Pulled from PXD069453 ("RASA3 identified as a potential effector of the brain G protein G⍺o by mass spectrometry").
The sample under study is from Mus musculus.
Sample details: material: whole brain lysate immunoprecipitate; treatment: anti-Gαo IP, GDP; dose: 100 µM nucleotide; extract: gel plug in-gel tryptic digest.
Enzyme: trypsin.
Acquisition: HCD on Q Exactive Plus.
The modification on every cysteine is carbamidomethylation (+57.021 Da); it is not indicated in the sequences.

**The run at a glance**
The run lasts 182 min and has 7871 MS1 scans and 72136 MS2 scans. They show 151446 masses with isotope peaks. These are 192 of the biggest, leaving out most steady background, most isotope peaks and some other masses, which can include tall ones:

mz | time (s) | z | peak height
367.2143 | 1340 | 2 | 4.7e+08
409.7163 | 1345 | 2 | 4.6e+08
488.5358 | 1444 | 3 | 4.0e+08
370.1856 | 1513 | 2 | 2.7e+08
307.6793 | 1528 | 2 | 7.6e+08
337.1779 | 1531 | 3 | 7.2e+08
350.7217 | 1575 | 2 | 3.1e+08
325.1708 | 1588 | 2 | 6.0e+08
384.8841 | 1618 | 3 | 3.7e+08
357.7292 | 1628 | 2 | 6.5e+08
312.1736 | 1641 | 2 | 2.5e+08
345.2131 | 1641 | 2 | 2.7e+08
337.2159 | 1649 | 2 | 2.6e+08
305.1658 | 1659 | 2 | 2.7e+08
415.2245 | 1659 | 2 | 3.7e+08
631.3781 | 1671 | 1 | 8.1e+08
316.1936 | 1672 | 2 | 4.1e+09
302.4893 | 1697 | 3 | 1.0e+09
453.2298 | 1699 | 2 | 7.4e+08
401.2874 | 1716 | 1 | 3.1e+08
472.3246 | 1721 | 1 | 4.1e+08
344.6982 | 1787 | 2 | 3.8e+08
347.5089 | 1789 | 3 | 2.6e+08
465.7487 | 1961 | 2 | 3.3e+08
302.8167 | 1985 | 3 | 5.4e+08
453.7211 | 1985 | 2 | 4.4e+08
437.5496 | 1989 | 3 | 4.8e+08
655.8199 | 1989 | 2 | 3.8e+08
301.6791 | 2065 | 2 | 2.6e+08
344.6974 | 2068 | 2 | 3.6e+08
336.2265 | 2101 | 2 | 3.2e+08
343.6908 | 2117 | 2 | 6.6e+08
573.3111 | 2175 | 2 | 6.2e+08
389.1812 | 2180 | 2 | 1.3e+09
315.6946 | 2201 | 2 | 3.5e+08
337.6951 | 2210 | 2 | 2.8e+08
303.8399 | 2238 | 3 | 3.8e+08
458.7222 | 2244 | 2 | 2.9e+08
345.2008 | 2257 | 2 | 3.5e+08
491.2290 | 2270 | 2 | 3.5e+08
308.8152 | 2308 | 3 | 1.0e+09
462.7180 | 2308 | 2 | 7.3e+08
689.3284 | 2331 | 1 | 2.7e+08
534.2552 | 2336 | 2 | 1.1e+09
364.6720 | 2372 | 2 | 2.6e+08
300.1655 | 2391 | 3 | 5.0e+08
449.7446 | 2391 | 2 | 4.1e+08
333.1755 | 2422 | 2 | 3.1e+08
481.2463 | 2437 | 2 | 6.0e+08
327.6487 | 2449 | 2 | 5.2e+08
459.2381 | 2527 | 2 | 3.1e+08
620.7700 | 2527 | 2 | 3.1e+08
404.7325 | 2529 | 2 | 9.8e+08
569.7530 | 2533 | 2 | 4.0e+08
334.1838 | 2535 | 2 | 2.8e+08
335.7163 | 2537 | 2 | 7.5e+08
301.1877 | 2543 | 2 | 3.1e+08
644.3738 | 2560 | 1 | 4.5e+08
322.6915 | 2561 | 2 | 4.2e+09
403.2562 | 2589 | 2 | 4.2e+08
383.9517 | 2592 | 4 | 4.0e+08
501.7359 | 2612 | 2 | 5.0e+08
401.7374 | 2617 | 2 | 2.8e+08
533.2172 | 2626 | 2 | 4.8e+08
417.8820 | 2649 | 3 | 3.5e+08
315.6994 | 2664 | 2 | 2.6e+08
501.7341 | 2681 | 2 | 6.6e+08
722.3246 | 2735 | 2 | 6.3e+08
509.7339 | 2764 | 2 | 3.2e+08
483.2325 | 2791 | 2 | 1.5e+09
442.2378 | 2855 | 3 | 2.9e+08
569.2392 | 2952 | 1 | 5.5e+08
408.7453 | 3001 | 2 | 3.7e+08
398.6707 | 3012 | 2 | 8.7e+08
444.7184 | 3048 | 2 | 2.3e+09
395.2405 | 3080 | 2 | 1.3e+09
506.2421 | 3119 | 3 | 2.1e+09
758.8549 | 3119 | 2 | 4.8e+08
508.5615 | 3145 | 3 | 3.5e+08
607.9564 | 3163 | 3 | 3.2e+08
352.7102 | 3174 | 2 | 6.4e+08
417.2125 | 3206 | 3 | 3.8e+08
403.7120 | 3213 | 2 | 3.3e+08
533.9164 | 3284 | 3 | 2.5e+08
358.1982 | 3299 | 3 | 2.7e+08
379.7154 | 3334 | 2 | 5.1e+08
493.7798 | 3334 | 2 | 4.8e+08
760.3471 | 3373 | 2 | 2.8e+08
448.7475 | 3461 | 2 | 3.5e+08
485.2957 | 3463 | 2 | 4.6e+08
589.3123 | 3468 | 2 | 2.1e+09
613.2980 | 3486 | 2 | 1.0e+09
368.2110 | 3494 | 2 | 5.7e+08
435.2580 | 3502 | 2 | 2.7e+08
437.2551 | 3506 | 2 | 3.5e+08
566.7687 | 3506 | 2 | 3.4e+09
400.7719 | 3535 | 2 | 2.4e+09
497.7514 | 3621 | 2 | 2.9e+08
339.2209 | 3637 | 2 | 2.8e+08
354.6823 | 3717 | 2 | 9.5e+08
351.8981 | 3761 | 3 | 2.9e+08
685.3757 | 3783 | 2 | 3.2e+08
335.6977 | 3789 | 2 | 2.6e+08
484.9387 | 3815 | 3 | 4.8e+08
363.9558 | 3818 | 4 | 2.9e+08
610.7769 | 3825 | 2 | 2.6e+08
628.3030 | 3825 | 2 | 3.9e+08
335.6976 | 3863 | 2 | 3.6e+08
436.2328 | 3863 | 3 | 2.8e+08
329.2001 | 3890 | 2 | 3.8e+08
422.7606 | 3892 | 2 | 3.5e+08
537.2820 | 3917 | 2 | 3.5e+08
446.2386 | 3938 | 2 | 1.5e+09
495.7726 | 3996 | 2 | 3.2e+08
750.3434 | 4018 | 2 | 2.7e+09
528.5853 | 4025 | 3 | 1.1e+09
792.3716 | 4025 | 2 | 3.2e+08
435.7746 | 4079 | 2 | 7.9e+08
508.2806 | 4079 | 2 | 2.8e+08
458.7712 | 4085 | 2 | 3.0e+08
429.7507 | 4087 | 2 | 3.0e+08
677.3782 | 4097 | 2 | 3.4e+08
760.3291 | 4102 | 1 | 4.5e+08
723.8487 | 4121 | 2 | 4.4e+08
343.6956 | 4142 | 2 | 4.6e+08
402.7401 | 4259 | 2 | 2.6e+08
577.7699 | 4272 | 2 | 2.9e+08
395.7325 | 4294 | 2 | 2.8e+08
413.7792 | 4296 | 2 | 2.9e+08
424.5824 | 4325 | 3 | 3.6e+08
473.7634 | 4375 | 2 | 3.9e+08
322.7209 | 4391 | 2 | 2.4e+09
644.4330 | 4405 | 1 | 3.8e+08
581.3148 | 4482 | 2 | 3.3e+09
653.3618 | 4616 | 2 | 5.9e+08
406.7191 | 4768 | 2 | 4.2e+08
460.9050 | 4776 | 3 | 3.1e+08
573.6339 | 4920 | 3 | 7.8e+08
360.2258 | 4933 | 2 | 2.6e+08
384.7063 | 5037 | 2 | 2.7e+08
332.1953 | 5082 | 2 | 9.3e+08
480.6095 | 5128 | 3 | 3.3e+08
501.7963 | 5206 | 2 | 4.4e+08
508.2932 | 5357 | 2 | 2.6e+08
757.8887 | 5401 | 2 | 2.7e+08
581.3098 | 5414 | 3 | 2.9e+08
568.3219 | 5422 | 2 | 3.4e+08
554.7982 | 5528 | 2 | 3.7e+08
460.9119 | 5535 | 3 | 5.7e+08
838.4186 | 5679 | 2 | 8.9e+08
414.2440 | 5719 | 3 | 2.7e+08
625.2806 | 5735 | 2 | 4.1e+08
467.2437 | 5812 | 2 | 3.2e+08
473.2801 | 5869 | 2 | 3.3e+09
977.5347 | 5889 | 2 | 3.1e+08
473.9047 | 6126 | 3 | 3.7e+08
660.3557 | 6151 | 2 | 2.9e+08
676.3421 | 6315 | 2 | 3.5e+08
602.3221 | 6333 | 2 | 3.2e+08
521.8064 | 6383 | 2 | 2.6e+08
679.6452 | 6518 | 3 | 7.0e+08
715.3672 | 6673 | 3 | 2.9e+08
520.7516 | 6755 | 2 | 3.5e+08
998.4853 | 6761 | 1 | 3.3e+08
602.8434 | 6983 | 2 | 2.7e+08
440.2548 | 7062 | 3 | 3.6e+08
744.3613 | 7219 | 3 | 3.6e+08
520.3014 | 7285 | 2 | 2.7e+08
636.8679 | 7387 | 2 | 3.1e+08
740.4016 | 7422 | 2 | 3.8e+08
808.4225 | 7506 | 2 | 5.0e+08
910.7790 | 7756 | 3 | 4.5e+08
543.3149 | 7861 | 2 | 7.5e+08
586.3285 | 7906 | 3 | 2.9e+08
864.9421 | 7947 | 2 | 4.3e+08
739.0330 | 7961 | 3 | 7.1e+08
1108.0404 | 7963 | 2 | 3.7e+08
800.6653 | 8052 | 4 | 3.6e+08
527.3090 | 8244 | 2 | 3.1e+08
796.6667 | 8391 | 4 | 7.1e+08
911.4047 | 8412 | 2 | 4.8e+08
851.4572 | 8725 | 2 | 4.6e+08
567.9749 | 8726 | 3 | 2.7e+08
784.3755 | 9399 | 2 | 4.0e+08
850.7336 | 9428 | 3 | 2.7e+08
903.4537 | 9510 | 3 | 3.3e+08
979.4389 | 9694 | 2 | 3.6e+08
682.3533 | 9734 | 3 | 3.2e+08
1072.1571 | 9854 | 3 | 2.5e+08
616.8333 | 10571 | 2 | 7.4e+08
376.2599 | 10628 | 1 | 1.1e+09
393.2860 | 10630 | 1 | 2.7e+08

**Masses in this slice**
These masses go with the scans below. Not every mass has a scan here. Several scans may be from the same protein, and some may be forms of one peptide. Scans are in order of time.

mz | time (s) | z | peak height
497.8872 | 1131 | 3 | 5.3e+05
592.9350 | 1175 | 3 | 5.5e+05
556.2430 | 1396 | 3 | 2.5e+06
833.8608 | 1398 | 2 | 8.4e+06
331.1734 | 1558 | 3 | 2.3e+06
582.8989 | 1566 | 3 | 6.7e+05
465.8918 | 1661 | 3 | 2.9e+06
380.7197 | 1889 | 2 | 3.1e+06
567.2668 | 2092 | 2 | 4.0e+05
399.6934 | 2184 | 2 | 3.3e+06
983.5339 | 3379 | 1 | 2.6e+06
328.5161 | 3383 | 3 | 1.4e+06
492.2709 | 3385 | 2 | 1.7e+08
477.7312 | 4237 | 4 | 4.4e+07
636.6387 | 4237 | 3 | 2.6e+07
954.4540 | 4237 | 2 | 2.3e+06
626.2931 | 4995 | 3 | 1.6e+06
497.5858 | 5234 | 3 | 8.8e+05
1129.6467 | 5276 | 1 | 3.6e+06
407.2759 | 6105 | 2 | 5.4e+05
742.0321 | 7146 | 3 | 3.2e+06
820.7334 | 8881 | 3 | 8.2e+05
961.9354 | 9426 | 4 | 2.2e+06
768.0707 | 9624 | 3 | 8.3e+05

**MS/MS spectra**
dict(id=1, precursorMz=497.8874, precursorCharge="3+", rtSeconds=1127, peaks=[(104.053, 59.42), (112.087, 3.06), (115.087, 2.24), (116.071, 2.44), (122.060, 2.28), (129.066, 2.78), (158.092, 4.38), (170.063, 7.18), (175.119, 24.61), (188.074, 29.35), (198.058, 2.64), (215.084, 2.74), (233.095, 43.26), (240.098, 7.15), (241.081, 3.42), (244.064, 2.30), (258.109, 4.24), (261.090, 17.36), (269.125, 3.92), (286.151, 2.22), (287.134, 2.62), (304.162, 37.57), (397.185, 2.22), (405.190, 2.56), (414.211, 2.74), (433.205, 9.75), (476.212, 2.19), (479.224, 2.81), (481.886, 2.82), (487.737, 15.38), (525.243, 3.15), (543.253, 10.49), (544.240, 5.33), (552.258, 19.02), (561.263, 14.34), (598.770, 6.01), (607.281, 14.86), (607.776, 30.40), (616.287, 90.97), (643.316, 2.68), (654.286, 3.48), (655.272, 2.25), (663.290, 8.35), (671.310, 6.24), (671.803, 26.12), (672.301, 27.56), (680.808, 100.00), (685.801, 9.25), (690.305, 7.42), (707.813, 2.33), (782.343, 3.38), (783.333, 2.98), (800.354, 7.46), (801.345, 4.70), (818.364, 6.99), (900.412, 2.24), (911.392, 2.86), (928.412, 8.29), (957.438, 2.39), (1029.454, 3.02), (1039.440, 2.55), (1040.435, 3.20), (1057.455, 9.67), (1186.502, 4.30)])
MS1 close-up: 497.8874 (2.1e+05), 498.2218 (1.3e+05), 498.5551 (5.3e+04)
Potential peptides: {"MEQERQEQEER": 0.99}
From: Drebrin (Dbn1, Q9QXS6)
Labelled peaks: M immonium (104.053), R-NH3 immonium (112.087), y1-NH3 (158.092), y1 (175.119), a2 (233.095), int EQ-H2O (240.098), int EQ (258.109), b2 (261.090), y2-H2O (286.151), y2-NH3 (287.134), y2 (304.162), int QER (414.211), y3 (433.205), y7-NH3(2+) (479.224), y7(2+) (487.737), y4-H2O (543.253), y4-NH3 (544.240), y8(2+) (552.258), y4 (561.263), y9-H2O(2+) (607.281), y9-NH3(2+) (607.776), y9(2+) (616.287), y10-H2O(2+) (671.803), y5-H2O (672.301), y10(2+) (680.808), y5 (690.305), y6-H2O (800.354), y6-NH3 (801.345), y6 (818.364), y7-NH3 (957.438)

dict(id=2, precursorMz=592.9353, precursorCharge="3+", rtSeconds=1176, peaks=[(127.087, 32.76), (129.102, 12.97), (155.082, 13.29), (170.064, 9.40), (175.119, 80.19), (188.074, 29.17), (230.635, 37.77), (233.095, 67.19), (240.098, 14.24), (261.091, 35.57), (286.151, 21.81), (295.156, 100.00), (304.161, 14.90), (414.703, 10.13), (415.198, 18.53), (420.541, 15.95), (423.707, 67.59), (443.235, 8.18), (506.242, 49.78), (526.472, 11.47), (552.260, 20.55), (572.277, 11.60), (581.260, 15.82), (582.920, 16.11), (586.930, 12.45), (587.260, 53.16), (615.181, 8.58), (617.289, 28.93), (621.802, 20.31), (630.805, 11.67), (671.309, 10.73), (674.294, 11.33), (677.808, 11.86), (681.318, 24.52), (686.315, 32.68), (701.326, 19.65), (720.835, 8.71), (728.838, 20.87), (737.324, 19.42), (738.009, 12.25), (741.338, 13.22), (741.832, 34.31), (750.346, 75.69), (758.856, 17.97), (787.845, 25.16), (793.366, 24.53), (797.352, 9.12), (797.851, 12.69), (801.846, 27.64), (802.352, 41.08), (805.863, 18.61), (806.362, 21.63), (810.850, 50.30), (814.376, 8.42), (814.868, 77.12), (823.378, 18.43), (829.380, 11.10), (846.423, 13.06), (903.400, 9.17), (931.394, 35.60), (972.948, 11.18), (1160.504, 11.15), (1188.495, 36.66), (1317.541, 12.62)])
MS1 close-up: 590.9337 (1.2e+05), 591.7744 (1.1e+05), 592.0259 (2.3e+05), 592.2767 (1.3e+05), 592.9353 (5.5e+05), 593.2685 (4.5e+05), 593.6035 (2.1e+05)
Against scan 1, this peptide measures about 285.14 Da heavier. Shared peaks include scan 1's b2, y1 and y2. Shifted by that mass, divided by the ion's charge: scan 1's y9(2+) to 758.856 (y11(2+) here), y10(2+) to 823.378 (y12(2+) here).
Potential peptides: {"MEQERQEQEERER": 0.99}
From: Drebrin (Dbn1, Q9QXS6)
Labelled peaks: y1 (175.119), y3(2+) (230.635), a2 (233.095), b2 (261.091), y2-H2O (286.151), y4(2+) (295.156), y2 (304.161), y6-H2O(2+) (414.703), y6-NH3(2+) (415.198), y6(2+) (423.707), y3-NH3 (443.235), y11(3+) (506.242), y8(2+) (552.260), y4-NH3 (572.277), precursor-H2O(3+) (586.930), precursor-NH3(3+) (587.260), b5 (674.294), y10-NH3(2+) (686.315), y5-NH3 (701.326), b11(2+) (737.324), y11-NH3(2+) (750.346), y11(2+) (758.856), b12(2+) (801.846), b6 (802.352), y12-H2O(2+) (814.376), y12-NH3(2+) (814.868), y12(2+) (823.378), y6-NH3 (829.380), a7 (903.400), b7 (931.394), a9 (1160.504), b9 (1188.495), b10 (1317.541)

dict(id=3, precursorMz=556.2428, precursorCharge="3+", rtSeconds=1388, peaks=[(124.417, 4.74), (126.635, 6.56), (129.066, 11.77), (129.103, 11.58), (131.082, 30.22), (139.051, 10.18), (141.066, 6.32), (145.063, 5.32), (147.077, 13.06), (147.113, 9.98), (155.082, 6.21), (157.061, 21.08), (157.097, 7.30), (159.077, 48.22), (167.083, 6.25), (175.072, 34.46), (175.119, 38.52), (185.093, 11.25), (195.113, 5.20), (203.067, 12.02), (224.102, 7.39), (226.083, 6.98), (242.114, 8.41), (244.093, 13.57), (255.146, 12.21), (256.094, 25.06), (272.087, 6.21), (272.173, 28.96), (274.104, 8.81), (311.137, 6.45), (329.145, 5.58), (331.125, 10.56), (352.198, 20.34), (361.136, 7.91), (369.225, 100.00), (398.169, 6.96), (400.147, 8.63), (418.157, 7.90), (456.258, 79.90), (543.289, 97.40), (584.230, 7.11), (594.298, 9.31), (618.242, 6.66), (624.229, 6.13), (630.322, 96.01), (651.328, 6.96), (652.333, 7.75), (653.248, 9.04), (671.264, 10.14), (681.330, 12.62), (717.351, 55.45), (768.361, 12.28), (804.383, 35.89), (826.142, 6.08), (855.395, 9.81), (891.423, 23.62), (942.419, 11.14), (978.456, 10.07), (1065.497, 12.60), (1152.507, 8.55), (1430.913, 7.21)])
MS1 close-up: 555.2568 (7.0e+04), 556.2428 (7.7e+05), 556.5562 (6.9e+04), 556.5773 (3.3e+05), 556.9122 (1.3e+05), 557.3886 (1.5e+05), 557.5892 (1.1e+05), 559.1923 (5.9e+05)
Potential peptides: {"ASDSGPSSSSSSSSSPPR": 0.99}
From: Drebrin (Dbn1, Q9QXS6)
Labelled peaks: a2 (131.082), b2-H2O (141.066), int SG (145.063), int SS-CO (147.077), int GP (155.082), int SS-H2O (157.061), int PS-CO (157.097), b2 (159.077), int PS-H2O (167.083), int SS (175.072), y1 (175.119), int PS (185.093), int PP (195.113), int SD (203.067), int SGP-H2O (224.102), int SGP (242.114), y2-NH3 (255.146), b3-H2O (256.094), y2 (272.173), b3 (274.104), int SGPS (329.145), y3-NH3 (352.198), b4 (361.136), y3 (369.225), b5-H2O (400.147), b5 (418.157), y4 (456.258), y5 (543.289), b7-H2O (584.230), y6 (630.322), b8-H2O (671.264), y7 (717.351), y8 (804.383), y9 (891.423), y10 (978.456), y11 (1065.497), y12 (1152.507)

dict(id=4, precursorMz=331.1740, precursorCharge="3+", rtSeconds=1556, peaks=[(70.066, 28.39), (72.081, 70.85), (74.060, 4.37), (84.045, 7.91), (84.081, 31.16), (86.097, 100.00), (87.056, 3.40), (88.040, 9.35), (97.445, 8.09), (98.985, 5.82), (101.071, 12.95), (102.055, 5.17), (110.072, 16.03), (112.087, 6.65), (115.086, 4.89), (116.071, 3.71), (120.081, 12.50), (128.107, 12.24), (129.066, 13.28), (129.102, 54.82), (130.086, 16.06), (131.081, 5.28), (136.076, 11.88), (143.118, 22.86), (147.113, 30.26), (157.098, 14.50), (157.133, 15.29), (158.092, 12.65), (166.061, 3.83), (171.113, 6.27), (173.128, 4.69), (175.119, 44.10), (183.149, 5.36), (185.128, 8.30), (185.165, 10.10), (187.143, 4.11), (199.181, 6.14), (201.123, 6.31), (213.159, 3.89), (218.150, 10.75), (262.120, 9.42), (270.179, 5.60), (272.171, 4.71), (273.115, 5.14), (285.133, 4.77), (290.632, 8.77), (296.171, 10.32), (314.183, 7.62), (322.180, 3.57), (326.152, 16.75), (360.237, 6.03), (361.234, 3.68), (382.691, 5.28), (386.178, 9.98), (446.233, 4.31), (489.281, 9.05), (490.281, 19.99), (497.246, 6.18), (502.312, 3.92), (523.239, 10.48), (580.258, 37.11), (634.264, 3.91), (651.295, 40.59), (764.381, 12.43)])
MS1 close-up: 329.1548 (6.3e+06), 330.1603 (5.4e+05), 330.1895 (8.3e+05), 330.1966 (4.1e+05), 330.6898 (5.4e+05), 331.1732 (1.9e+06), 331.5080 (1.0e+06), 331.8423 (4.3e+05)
Potential peptides: {"LNLESSNSK": 0.70}
From: Cell division cycle protein 27 homolog (Cdc27, A2A6Q5), if the peptide is right
Labelled peaks: y1(2+) (74.060), E-H2O immonium (84.045), K-NH3 immonium (84.081), L/I immonium (86.097), N immonium (87.056), E immonium (102.055), y1-H2O (129.102), y1-NH3 (130.086), y1 (147.113), y6(2+) (326.152), y7(2+) (382.691), y6-NH3 (634.264), y6 (651.295), y7 (764.381)

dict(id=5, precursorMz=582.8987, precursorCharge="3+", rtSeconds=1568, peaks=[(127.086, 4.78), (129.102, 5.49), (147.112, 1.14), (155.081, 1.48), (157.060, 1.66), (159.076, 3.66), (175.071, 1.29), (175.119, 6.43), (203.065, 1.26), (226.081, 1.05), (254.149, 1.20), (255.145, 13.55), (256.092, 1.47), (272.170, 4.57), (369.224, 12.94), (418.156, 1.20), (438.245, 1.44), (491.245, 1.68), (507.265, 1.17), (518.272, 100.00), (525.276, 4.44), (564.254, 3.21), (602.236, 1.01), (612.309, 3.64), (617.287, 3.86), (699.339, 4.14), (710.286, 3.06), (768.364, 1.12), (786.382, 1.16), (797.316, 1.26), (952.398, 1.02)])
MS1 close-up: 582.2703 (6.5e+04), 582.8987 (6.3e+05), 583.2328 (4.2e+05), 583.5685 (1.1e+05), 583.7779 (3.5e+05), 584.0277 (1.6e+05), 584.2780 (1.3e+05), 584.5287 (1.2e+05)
Compared with scan 3, the neutral mass is about 79.97 Da heavier. The peaks in common include that scan's b2, b5, y1, y2 and y3. Moved by the same mass: scan 3's y6 to 710.286, y7 to 797.316.
Potential peptides: {"ASDSGPSSSSSSSSS[Phospho]PPR": 0.90, "ASDSGPSSSSSSSS[Phospho]SPPR": 0.05}
Same sequence; the site is what is uncertain.
From: Drebrin (Dbn1, Q9QXS6)
Labelled peaks (top candidate): b2 (159.076), y1 (175.119), y2-NH3 (255.145), b3-H2O (256.092), y2 (272.170), y3 (369.224), b5 (418.156), y4-H3PO4 (438.245), y5-H3PO4 (525.276), b7 (602.236), y6-H3PO4 (612.309), y7-H3PO4 (699.339), y6 (710.286), y7 (797.316)

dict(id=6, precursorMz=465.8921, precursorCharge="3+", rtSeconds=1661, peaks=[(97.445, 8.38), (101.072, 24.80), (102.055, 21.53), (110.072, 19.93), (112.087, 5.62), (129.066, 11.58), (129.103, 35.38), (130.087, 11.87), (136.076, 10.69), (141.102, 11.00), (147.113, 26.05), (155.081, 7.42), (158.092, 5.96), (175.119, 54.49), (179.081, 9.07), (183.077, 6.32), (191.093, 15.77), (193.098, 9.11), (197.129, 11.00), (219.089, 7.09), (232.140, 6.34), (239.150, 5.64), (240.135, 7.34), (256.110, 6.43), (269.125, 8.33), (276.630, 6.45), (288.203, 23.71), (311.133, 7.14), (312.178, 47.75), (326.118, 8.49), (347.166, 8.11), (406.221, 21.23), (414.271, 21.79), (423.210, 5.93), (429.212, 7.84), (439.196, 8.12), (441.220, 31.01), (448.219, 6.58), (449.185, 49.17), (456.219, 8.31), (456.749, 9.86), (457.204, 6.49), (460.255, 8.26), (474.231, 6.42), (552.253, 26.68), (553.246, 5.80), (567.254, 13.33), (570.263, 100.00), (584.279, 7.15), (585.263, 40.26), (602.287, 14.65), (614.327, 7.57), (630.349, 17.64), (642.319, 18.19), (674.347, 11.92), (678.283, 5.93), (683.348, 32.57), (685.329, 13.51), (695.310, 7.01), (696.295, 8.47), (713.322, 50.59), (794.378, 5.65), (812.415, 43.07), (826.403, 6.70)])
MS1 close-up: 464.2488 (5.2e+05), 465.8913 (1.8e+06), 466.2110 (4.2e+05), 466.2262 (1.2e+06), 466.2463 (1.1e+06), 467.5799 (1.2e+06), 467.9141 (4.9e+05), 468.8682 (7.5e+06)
Potential peptides: {"[Acetyl]-EREQQIEEHR": 0.80}
From: Drebrin (Dbn1, Q9QXS6), if the peptide is right
Labelled peaks: Q immonium (101.072), E immonium (102.055), H immonium (110.072), R-NH3 immonium (112.087), y1-NH3 (158.092), y1 (175.119), y4-H2O(2+) (276.630), b2-NH3 (311.133), y2 (312.178), y3-H2O (423.210), a3 (429.212), b3-H2O (439.196), y3 (441.220), b3 (457.204), y4-H2O (552.253), b4-H2O (567.254), y4 (570.263), b4 (585.263), y5 (683.348), a5 (685.329), b5-H2O (695.310), b5-NH3 (696.295), b5 (713.322), y6-NH3 (794.378), b6 (826.403)

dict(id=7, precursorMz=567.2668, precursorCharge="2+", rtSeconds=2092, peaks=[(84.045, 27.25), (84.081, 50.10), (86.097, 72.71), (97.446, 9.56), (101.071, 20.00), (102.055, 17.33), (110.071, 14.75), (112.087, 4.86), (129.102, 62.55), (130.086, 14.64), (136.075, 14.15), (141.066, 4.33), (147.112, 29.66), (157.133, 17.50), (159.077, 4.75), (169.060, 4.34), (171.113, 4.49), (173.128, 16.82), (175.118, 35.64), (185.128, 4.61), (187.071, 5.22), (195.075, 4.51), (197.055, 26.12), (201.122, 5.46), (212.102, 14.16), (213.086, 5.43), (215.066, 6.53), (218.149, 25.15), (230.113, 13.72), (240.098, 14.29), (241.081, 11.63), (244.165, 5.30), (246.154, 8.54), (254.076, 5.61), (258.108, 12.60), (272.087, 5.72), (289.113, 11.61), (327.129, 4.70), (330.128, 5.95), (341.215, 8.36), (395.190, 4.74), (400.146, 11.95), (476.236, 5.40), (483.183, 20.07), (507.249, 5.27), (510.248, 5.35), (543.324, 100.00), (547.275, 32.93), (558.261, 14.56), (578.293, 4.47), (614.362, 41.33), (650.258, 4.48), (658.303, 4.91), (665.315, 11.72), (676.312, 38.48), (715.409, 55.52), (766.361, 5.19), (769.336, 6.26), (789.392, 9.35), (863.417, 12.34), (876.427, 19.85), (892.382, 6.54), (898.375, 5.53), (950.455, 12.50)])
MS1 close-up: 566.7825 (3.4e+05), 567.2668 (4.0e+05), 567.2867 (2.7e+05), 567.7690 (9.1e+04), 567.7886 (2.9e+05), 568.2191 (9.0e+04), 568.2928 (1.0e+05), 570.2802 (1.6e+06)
Potential peptides: {"QQ[Deamidated]SLEAEEAK": 0.55, "Q[Deamidated]QSLEAEEAK": 0.45}
Same sequence; the site is what is uncertain.
From: Drebrin (Dbn1, Q9QXS6)
Labelled peaks (top candidate): E-H2O immonium (84.045), K-NH3 immonium (84.081), L/I immonium (86.097), a1 (101.071), E immonium (102.055), y1-H2O (129.102), y1-NH3 (130.086), y1 (147.112), y2-NH3 (201.122), y2 (218.149), a2 (230.113), b2-H2O (240.098), b2-NH3 (241.081), b2 (258.108), b3-H2O (327.129), int EAE (330.128), y4 (476.236), y5 (547.275), precursor-H2O(2+) (558.261), b6 (658.303), y6 (676.312), b7-H2O (769.336), y7 (789.392), y8 (876.427), b8-H2O (898.375)

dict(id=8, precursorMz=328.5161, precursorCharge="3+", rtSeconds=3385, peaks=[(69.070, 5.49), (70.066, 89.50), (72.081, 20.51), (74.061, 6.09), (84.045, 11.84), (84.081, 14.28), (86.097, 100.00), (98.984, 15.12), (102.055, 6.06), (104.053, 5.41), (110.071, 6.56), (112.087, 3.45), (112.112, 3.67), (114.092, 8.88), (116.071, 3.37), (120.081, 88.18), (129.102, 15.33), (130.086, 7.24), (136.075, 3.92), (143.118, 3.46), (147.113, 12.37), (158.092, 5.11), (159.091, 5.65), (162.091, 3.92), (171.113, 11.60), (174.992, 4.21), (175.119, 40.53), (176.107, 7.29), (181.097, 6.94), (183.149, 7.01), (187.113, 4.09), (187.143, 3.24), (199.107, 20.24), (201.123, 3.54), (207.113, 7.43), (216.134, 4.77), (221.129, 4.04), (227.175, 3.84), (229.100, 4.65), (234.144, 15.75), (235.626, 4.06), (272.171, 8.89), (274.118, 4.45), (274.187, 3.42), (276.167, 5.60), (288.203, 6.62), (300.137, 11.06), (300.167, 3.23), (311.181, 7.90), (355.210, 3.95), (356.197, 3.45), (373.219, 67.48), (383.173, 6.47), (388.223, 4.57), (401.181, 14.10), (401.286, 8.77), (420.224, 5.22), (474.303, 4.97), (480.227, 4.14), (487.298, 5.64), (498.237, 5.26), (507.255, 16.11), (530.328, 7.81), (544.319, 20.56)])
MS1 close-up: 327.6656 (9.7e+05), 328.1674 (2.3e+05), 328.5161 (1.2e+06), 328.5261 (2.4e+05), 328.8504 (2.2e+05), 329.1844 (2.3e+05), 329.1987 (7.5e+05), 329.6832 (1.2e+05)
Potential peptides: {"MAPTPIPTR": 0.98}
From: Drebrin (Dbn1, Q9QXS6)
Labelled peaks: P immonium (70.066), T immonium (74.061), L/I immonium (86.097), M immonium (104.053), R-NH3 immonium (112.087), y1-NH3 (158.092), int PT-CO (171.113), y1 (175.119), int PT-H2O (181.097), y3(2+) (187.113), int PT (199.107), y2 (276.167), b3 (300.137), y3-H2O (355.210), y3 (373.219), b4-H2O (383.173), b4 (401.181), b5-H2O (480.227), b5 (498.237)

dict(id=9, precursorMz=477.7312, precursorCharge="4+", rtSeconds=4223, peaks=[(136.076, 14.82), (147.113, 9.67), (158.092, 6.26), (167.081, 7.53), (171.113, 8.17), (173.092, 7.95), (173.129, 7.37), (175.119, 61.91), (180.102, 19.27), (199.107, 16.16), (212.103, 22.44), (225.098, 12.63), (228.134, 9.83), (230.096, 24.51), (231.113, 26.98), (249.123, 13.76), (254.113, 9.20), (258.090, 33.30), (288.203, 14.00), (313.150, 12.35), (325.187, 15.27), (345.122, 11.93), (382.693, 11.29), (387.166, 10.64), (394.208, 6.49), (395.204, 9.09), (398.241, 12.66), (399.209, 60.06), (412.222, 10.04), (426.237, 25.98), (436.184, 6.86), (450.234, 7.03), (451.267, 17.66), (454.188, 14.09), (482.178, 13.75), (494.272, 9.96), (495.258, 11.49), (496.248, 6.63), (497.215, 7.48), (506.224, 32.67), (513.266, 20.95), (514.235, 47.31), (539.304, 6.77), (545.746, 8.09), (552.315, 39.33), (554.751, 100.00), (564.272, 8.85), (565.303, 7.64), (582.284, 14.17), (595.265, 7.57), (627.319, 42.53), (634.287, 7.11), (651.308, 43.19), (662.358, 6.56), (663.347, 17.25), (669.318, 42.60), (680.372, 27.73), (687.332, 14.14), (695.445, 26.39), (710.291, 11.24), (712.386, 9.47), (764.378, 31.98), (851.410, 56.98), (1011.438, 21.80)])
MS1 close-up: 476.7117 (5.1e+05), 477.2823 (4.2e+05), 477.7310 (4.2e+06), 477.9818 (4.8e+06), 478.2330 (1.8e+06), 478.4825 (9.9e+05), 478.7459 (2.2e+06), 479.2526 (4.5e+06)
Potential peptides: {"TPNLSSSLPCSHLDSHR": 0.98}
From: Drebrin (Dbn1, Q9QXS6)
Labelled peaks: y1-NH3 (158.092), a2 (171.113), y1 (175.119), b2 (199.107), int PN (212.103), int SH (225.098), int NL (228.134), int PC-CO (230.096), int PC (258.090), b3 (313.150), int PNL (325.187), int PCS (345.122), y6(2+) (382.693), a4 (398.241), y3 (399.209), b4 (426.237), int PCSH (482.178), b5-H2O (495.258), y4-NH3 (497.215), y8(2+) (506.224), b5 (513.266), y4 (514.235), y9-H2O(2+) (545.746), y9(2+) (554.751), b6-H2O (582.284), int PCSHL (595.265), y5 (627.319), b7-H2O (669.318), b7 (687.332), int PCSHLD (710.291), y6 (764.378), y7 (851.410), y8 (1011.438)

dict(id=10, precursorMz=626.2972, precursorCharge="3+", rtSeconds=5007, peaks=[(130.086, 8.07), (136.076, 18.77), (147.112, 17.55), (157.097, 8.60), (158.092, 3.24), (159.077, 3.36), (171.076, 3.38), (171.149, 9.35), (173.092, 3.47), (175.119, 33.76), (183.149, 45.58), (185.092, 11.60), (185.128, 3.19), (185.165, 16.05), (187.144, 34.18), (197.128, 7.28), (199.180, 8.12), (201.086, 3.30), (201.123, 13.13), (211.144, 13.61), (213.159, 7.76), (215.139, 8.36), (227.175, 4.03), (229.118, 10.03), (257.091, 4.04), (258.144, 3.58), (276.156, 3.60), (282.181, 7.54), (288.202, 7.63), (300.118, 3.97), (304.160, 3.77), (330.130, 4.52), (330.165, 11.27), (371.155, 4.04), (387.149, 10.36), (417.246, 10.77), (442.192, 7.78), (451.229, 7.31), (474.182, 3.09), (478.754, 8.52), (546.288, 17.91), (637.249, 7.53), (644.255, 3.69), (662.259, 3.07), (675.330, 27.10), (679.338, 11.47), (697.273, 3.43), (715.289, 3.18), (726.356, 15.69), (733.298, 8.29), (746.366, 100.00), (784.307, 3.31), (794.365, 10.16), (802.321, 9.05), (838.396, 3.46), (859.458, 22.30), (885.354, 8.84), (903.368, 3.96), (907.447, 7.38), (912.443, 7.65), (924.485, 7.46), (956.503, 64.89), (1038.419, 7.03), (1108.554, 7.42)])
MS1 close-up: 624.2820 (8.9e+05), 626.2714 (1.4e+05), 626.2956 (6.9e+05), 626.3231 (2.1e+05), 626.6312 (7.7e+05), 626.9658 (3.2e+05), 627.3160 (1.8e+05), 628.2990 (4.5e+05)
Potential peptides: {"SPSDSSTASTPIAEQ[Deamidated]IER": 0.99}
From: Drebrin (Dbn1, Q9QXS6)
Labelled peaks: a2 (157.097), y1-NH3 (158.092), int AS (159.077), int TA (173.092), y1 (175.119), int PI-CO (183.149), b2 (185.092), int IA (185.128), int AE (201.086), int PI (211.144), int PIA (282.181), int PSD (300.118), y2 (304.160), int AEQ[Deamidated] (330.130), b4 (387.149), y3 (417.246), b5 (474.182), y8(2+) (478.754), y4 (546.288), b7-H2O (644.255), b7 (662.259), y5 (675.330), b8-H2O (715.289), b8 (733.298), y6 (746.366), b9-H2O (802.321), y7 (859.458), b10-H2O (903.368), y8 (956.503)

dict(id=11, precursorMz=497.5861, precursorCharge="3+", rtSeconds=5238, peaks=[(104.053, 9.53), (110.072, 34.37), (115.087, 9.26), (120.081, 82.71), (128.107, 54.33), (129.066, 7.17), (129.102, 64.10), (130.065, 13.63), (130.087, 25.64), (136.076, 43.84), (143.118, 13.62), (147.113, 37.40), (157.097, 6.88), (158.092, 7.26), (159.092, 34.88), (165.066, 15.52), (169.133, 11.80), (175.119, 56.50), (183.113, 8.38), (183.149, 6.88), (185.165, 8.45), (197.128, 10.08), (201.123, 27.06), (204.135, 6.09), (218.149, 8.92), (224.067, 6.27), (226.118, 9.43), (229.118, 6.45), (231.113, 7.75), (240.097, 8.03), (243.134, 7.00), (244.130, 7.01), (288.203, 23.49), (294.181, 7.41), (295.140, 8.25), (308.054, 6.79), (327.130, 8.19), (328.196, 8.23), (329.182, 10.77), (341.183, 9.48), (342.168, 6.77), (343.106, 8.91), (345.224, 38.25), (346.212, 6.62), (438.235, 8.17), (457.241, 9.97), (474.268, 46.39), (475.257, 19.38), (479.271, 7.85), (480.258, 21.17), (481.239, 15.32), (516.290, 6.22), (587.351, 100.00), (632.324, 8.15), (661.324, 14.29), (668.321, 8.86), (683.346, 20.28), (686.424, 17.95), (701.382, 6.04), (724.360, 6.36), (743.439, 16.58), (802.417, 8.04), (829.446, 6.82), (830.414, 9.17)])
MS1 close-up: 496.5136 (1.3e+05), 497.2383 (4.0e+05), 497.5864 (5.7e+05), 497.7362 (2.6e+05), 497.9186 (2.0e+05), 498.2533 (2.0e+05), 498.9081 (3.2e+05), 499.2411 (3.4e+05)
Potential peptides: {"[Acetyl]-INREQFWEQAK": 0.80}
From: Drebrin (Dbn1, Q9QXS6), if the peptide is right
Labelled peaks: F immonium (120.081), a1 (128.107), y1-H2O (129.102), y1-NH3 (130.087), y1 (147.113), W immonium (159.092), y2-NH3 (201.123), y2 (218.149), y3-H2O (328.196), y3-NH3 (329.182), y3 (346.212), y4-H2O (457.241), y4 (475.257), y5 (661.324), y10(2+) (668.321), b5 (683.346), a6 (802.417), b6 (830.414)

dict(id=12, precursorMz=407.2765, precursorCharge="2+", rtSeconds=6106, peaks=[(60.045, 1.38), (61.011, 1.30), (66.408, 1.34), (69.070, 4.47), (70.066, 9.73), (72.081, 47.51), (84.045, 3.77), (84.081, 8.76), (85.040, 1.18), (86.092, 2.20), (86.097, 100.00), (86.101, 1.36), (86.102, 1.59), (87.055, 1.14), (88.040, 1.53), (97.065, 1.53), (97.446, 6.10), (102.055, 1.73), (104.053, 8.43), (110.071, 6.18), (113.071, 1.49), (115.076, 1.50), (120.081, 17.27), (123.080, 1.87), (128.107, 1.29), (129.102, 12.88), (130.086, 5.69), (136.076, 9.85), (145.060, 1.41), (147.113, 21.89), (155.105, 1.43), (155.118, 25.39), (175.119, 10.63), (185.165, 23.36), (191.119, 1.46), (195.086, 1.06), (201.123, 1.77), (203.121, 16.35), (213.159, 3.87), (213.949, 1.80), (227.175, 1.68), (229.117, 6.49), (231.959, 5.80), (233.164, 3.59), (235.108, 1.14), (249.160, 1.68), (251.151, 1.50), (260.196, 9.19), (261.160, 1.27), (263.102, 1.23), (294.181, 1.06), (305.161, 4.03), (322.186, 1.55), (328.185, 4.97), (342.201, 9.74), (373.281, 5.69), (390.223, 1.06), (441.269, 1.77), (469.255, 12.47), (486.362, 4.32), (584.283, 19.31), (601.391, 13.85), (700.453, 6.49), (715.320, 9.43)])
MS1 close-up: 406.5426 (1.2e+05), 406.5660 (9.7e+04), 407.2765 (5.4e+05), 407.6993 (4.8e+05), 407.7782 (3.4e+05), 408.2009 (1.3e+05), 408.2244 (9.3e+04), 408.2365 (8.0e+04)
Potential peptides: {"IVDILLK": 0.99}
From: Vacuolar protein sorting-associated protein 8 homolog (Vps8, Q0P5W1)
Labelled peaks: V immonium (72.081), K-NH3 immonium (84.081), L/I immonium (86.097), D immonium (88.040), y1-H2O (129.102), y1-NH3 (130.086), y1 (147.113), a2 (185.165), int DI-CO (201.123), b2 (213.159), int IL (227.175), int DI (229.117), y2 (260.196), b3 (328.185), int DIL (342.201), y3 (373.281), b4 (441.269), y4 (486.362), y5 (601.391), y6 (700.453)

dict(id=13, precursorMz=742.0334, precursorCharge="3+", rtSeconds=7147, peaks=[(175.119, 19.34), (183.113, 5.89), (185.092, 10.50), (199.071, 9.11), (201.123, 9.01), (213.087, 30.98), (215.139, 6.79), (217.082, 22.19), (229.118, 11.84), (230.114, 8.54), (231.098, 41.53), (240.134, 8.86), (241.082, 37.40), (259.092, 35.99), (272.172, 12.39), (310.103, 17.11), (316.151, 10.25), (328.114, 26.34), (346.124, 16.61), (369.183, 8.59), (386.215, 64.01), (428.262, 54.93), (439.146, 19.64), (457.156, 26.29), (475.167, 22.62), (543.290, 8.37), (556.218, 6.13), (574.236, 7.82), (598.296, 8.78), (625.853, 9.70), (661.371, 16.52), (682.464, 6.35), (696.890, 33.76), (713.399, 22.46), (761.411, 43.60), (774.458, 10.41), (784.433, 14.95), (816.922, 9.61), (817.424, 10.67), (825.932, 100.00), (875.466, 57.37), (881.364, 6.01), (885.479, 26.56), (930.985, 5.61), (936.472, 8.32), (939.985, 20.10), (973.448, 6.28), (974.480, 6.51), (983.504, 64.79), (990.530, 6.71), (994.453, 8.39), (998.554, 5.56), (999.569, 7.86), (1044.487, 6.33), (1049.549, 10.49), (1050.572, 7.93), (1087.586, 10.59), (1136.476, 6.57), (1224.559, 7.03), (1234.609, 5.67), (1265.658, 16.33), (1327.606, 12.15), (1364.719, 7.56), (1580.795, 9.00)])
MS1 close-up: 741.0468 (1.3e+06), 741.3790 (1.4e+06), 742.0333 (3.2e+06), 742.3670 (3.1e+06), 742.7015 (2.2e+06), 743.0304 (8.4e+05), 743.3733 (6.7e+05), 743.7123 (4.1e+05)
Potential peptides: {"[Acetyl]-SESEVEEAAAIIAQRPDNPR": 0.85}
From: Drebrin (Dbn1, Q9QXS6)
Labelled peaks: y1 (175.119), int PD-CO (185.092), int ES-H2O (199.071), int EV-CO (201.123), int PD (213.087), int ES (217.082), int EV (229.118), a2 (231.098), b2-H2O (241.082), b2 (259.092), y2 (272.172), int SEV (316.151), b3-H2O (328.114), b3 (346.124), y3 (386.215), b4-H2O (457.156), b4 (475.167), b5 (574.236), y5 (598.296), y11(2+) (625.853), y12(2+) (661.371), y13(2+) (696.890), y14(2+) (761.411), y15-H2O(2+) (816.922), y15-NH3(2+) (817.424), y15(2+) (825.932), y16(2+) (875.466), y17-H2O(2+) (930.985), y8-NH3 (936.472), y17(2+) (939.985), y18(2+) (983.504), y9-NH3 (1049.549)

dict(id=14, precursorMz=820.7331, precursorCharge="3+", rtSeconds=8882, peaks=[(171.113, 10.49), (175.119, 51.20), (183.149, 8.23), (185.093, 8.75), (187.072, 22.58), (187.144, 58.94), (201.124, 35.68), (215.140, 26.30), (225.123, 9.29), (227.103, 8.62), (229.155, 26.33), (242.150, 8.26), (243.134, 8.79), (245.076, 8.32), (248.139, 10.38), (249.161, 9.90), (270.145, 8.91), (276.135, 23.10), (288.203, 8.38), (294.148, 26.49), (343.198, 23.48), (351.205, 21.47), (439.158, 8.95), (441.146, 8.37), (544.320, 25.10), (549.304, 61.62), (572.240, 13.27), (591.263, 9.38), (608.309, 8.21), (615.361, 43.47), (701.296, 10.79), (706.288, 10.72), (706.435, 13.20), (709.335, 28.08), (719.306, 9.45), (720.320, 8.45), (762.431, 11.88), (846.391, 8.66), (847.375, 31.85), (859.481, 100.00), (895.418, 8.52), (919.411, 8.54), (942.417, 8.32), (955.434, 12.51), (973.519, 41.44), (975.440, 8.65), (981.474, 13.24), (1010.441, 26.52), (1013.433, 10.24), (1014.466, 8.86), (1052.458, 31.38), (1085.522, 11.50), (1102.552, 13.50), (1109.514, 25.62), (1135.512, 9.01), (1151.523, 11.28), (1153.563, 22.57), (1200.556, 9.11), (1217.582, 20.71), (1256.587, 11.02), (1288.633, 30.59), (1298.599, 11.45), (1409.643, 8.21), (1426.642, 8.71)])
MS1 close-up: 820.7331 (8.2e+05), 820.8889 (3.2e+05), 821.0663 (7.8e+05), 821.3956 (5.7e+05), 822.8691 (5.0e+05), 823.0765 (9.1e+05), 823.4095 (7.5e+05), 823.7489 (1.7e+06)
Potential peptides: unknown

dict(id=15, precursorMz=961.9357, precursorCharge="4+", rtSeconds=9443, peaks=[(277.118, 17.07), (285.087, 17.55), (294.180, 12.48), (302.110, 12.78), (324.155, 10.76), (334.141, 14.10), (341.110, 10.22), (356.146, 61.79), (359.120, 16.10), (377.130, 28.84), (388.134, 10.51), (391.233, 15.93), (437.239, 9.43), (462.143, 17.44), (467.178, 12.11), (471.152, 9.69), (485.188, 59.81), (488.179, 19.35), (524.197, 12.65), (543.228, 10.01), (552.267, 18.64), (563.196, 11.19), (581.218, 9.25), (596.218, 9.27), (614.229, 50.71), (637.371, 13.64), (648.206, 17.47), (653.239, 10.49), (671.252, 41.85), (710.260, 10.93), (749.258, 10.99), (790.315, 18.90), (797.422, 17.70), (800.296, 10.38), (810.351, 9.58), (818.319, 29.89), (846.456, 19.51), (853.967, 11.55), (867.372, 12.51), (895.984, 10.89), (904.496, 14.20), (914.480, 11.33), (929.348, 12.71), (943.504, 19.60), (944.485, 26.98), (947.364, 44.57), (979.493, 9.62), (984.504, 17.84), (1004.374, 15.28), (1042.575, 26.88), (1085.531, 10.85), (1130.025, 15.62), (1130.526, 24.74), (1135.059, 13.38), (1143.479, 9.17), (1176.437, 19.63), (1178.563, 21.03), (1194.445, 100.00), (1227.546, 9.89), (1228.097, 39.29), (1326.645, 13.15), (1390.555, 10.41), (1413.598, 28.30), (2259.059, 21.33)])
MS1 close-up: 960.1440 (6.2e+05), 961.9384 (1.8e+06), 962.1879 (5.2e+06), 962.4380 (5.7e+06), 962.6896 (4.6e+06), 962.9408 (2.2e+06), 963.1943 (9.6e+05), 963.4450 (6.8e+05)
Potential peptides: {"VPPPVFYNKPPEIDITCWDADPVPEEEEGFEGGD": 0.90}
From: Drebrin (Dbn1, Q9QXS6)
Labelled peaks: b3 (294.180), int PPE (324.155), int EGF (334.141), int PEE (356.146), y4-H2O (359.120), y4 (377.130), int EEE (388.134), b4 (391.233), int PPEI (437.239), int CWD (462.143), int PEEE (485.188), int WDAD (488.179), y5 (524.197), int PPEID (552.267), int TCWD (563.196), y6 (581.218), int PEEEE (614.229), b6 (637.371), int PEEEEG (671.252), y7 (710.260), b14(2+) (797.422), b15(2+) (853.967), b16-NH3(2+) (895.984), b16(2+) (904.496), b8 (914.480), b17(2+) (984.504), b9 (1042.575), b19(2+) (1135.059), y11-H2O (1176.437), y11 (1194.445), b21(2+) (1228.097), y13 (1390.555)

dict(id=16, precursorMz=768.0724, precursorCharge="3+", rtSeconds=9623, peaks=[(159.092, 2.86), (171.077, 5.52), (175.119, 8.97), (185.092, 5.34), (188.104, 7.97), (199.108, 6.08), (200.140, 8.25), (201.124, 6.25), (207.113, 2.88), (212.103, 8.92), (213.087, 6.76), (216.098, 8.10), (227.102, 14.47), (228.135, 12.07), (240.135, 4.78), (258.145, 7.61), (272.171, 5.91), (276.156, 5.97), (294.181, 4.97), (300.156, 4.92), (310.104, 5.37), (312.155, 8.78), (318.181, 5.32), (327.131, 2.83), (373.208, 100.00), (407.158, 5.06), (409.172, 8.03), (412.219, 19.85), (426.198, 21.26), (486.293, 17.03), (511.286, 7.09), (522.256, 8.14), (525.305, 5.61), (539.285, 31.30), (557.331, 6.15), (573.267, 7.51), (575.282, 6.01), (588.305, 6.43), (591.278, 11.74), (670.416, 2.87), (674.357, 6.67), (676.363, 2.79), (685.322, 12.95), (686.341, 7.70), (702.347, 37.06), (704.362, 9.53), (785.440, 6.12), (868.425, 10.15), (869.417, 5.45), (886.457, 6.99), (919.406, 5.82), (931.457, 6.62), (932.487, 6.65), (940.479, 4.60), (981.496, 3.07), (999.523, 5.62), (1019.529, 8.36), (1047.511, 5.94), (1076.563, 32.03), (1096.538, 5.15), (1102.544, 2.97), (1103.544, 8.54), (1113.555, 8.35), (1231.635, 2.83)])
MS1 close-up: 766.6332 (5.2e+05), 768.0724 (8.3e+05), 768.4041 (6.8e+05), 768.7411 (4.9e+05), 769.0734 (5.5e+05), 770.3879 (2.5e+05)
Potential peptides: {"NPDVLYPSLNIGSFDLAIPEK": 0.99}
From: Alpha-1,3/1,6-mannosyltransferase ALG2 (Alg2, Q9DBE8)
Labelled peaks: int PS (185.092), int PE-CO (199.108), int LN-CO (200.140), int SL (201.124), b2 (212.103), int PD (213.087), int PE (227.102), int LN (228.135), y2-H2O (258.145), y2 (276.156), int DLA (300.156), b3-NH3 (310.104), int PDV (312.155), b3 (327.131), y3 (373.208), int GSFD (407.158), b4-NH3 (409.172), int PSLN (412.219), b4 (426.198), y4 (486.293), a5 (511.286), b5-NH3 (522.256), int PSLNI (525.305), b5 (539.285), y5 (557.331), int PDVLY (588.305), y6 (670.416), b6-NH3 (685.322), b6 (702.347), y7 (785.440), b8-H2O (868.425), b8-NH3 (869.417), b9-H2O (981.496), b9 (999.523), y9 (1019.529), y10 (1076.563), b10-NH3 (1096.538), b10 (1113.555)

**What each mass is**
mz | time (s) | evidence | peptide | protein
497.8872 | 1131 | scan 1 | MEQERQEQEER | Dbn1
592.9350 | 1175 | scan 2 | MEQERQEQEERER | Dbn1
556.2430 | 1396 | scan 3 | ASDSGPSSSSSSSSSPPR | Dbn1
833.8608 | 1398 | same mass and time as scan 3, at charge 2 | ASDSGPSSSSSSSSSPPR | Dbn1
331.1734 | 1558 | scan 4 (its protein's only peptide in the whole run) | LNLESSNSK (uncertain) | Cdc27, if the peptide is right (rests on one peptide)
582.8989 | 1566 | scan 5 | ASDSGPSSSSSSSSS[Phospho]PPR (site uncertain) | Dbn1
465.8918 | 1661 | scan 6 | [Acetyl]-EREQQIEEHR (uncertain) | Dbn1, if the peptide is right
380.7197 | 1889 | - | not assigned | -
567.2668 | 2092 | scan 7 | QQ[Deamidated]SLEAEEAK (site uncertain) | Dbn1
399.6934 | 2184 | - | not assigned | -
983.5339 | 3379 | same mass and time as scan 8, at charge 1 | MAPTPIPTR | Dbn1
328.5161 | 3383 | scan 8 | MAPTPIPTR | Dbn1
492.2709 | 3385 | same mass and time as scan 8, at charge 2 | MAPTPIPTR | Dbn1
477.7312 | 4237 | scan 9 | TPNLSSSLPCSHLDSHR | Dbn1
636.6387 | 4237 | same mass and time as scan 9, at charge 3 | TPNLSSSLPCSHLDSHR | Dbn1
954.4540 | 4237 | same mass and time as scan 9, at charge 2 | TPNLSSSLPCSHLDSHR | Dbn1
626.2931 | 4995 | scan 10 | SPSDSSTASTPIAEQ[Deamidated]IER | Dbn1
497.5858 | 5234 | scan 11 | [Acetyl]-INREQFWEQAK (uncertain) | Dbn1, if the peptide is right
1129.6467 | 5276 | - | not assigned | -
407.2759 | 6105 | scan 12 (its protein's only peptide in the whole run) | IVDILLK | Vps8 (rests on one peptide)
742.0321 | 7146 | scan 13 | [Acetyl]-SESEVEEAAAIIAQRPDNPR | Dbn1
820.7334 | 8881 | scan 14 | not assigned | -
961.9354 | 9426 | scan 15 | VPPPVFYNKPPEIDITCWDADPVPEEEEGFEGGD | Dbn1
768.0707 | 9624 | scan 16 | NPDVLYPSLNIGSFDLAIPEK | Alg2

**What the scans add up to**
- Scans 1, 2, 3, 5, 7, 8, 9, 10, 13 and 15: 9 peptides of Drebrin (Dbn1, Q9QXS6). These scans cover residues 211-223, 239-248, 272-291, 330-347, 358-374, 376-402 and 673-706 of its 706 residues. Scans 6 and 11 may belong here too.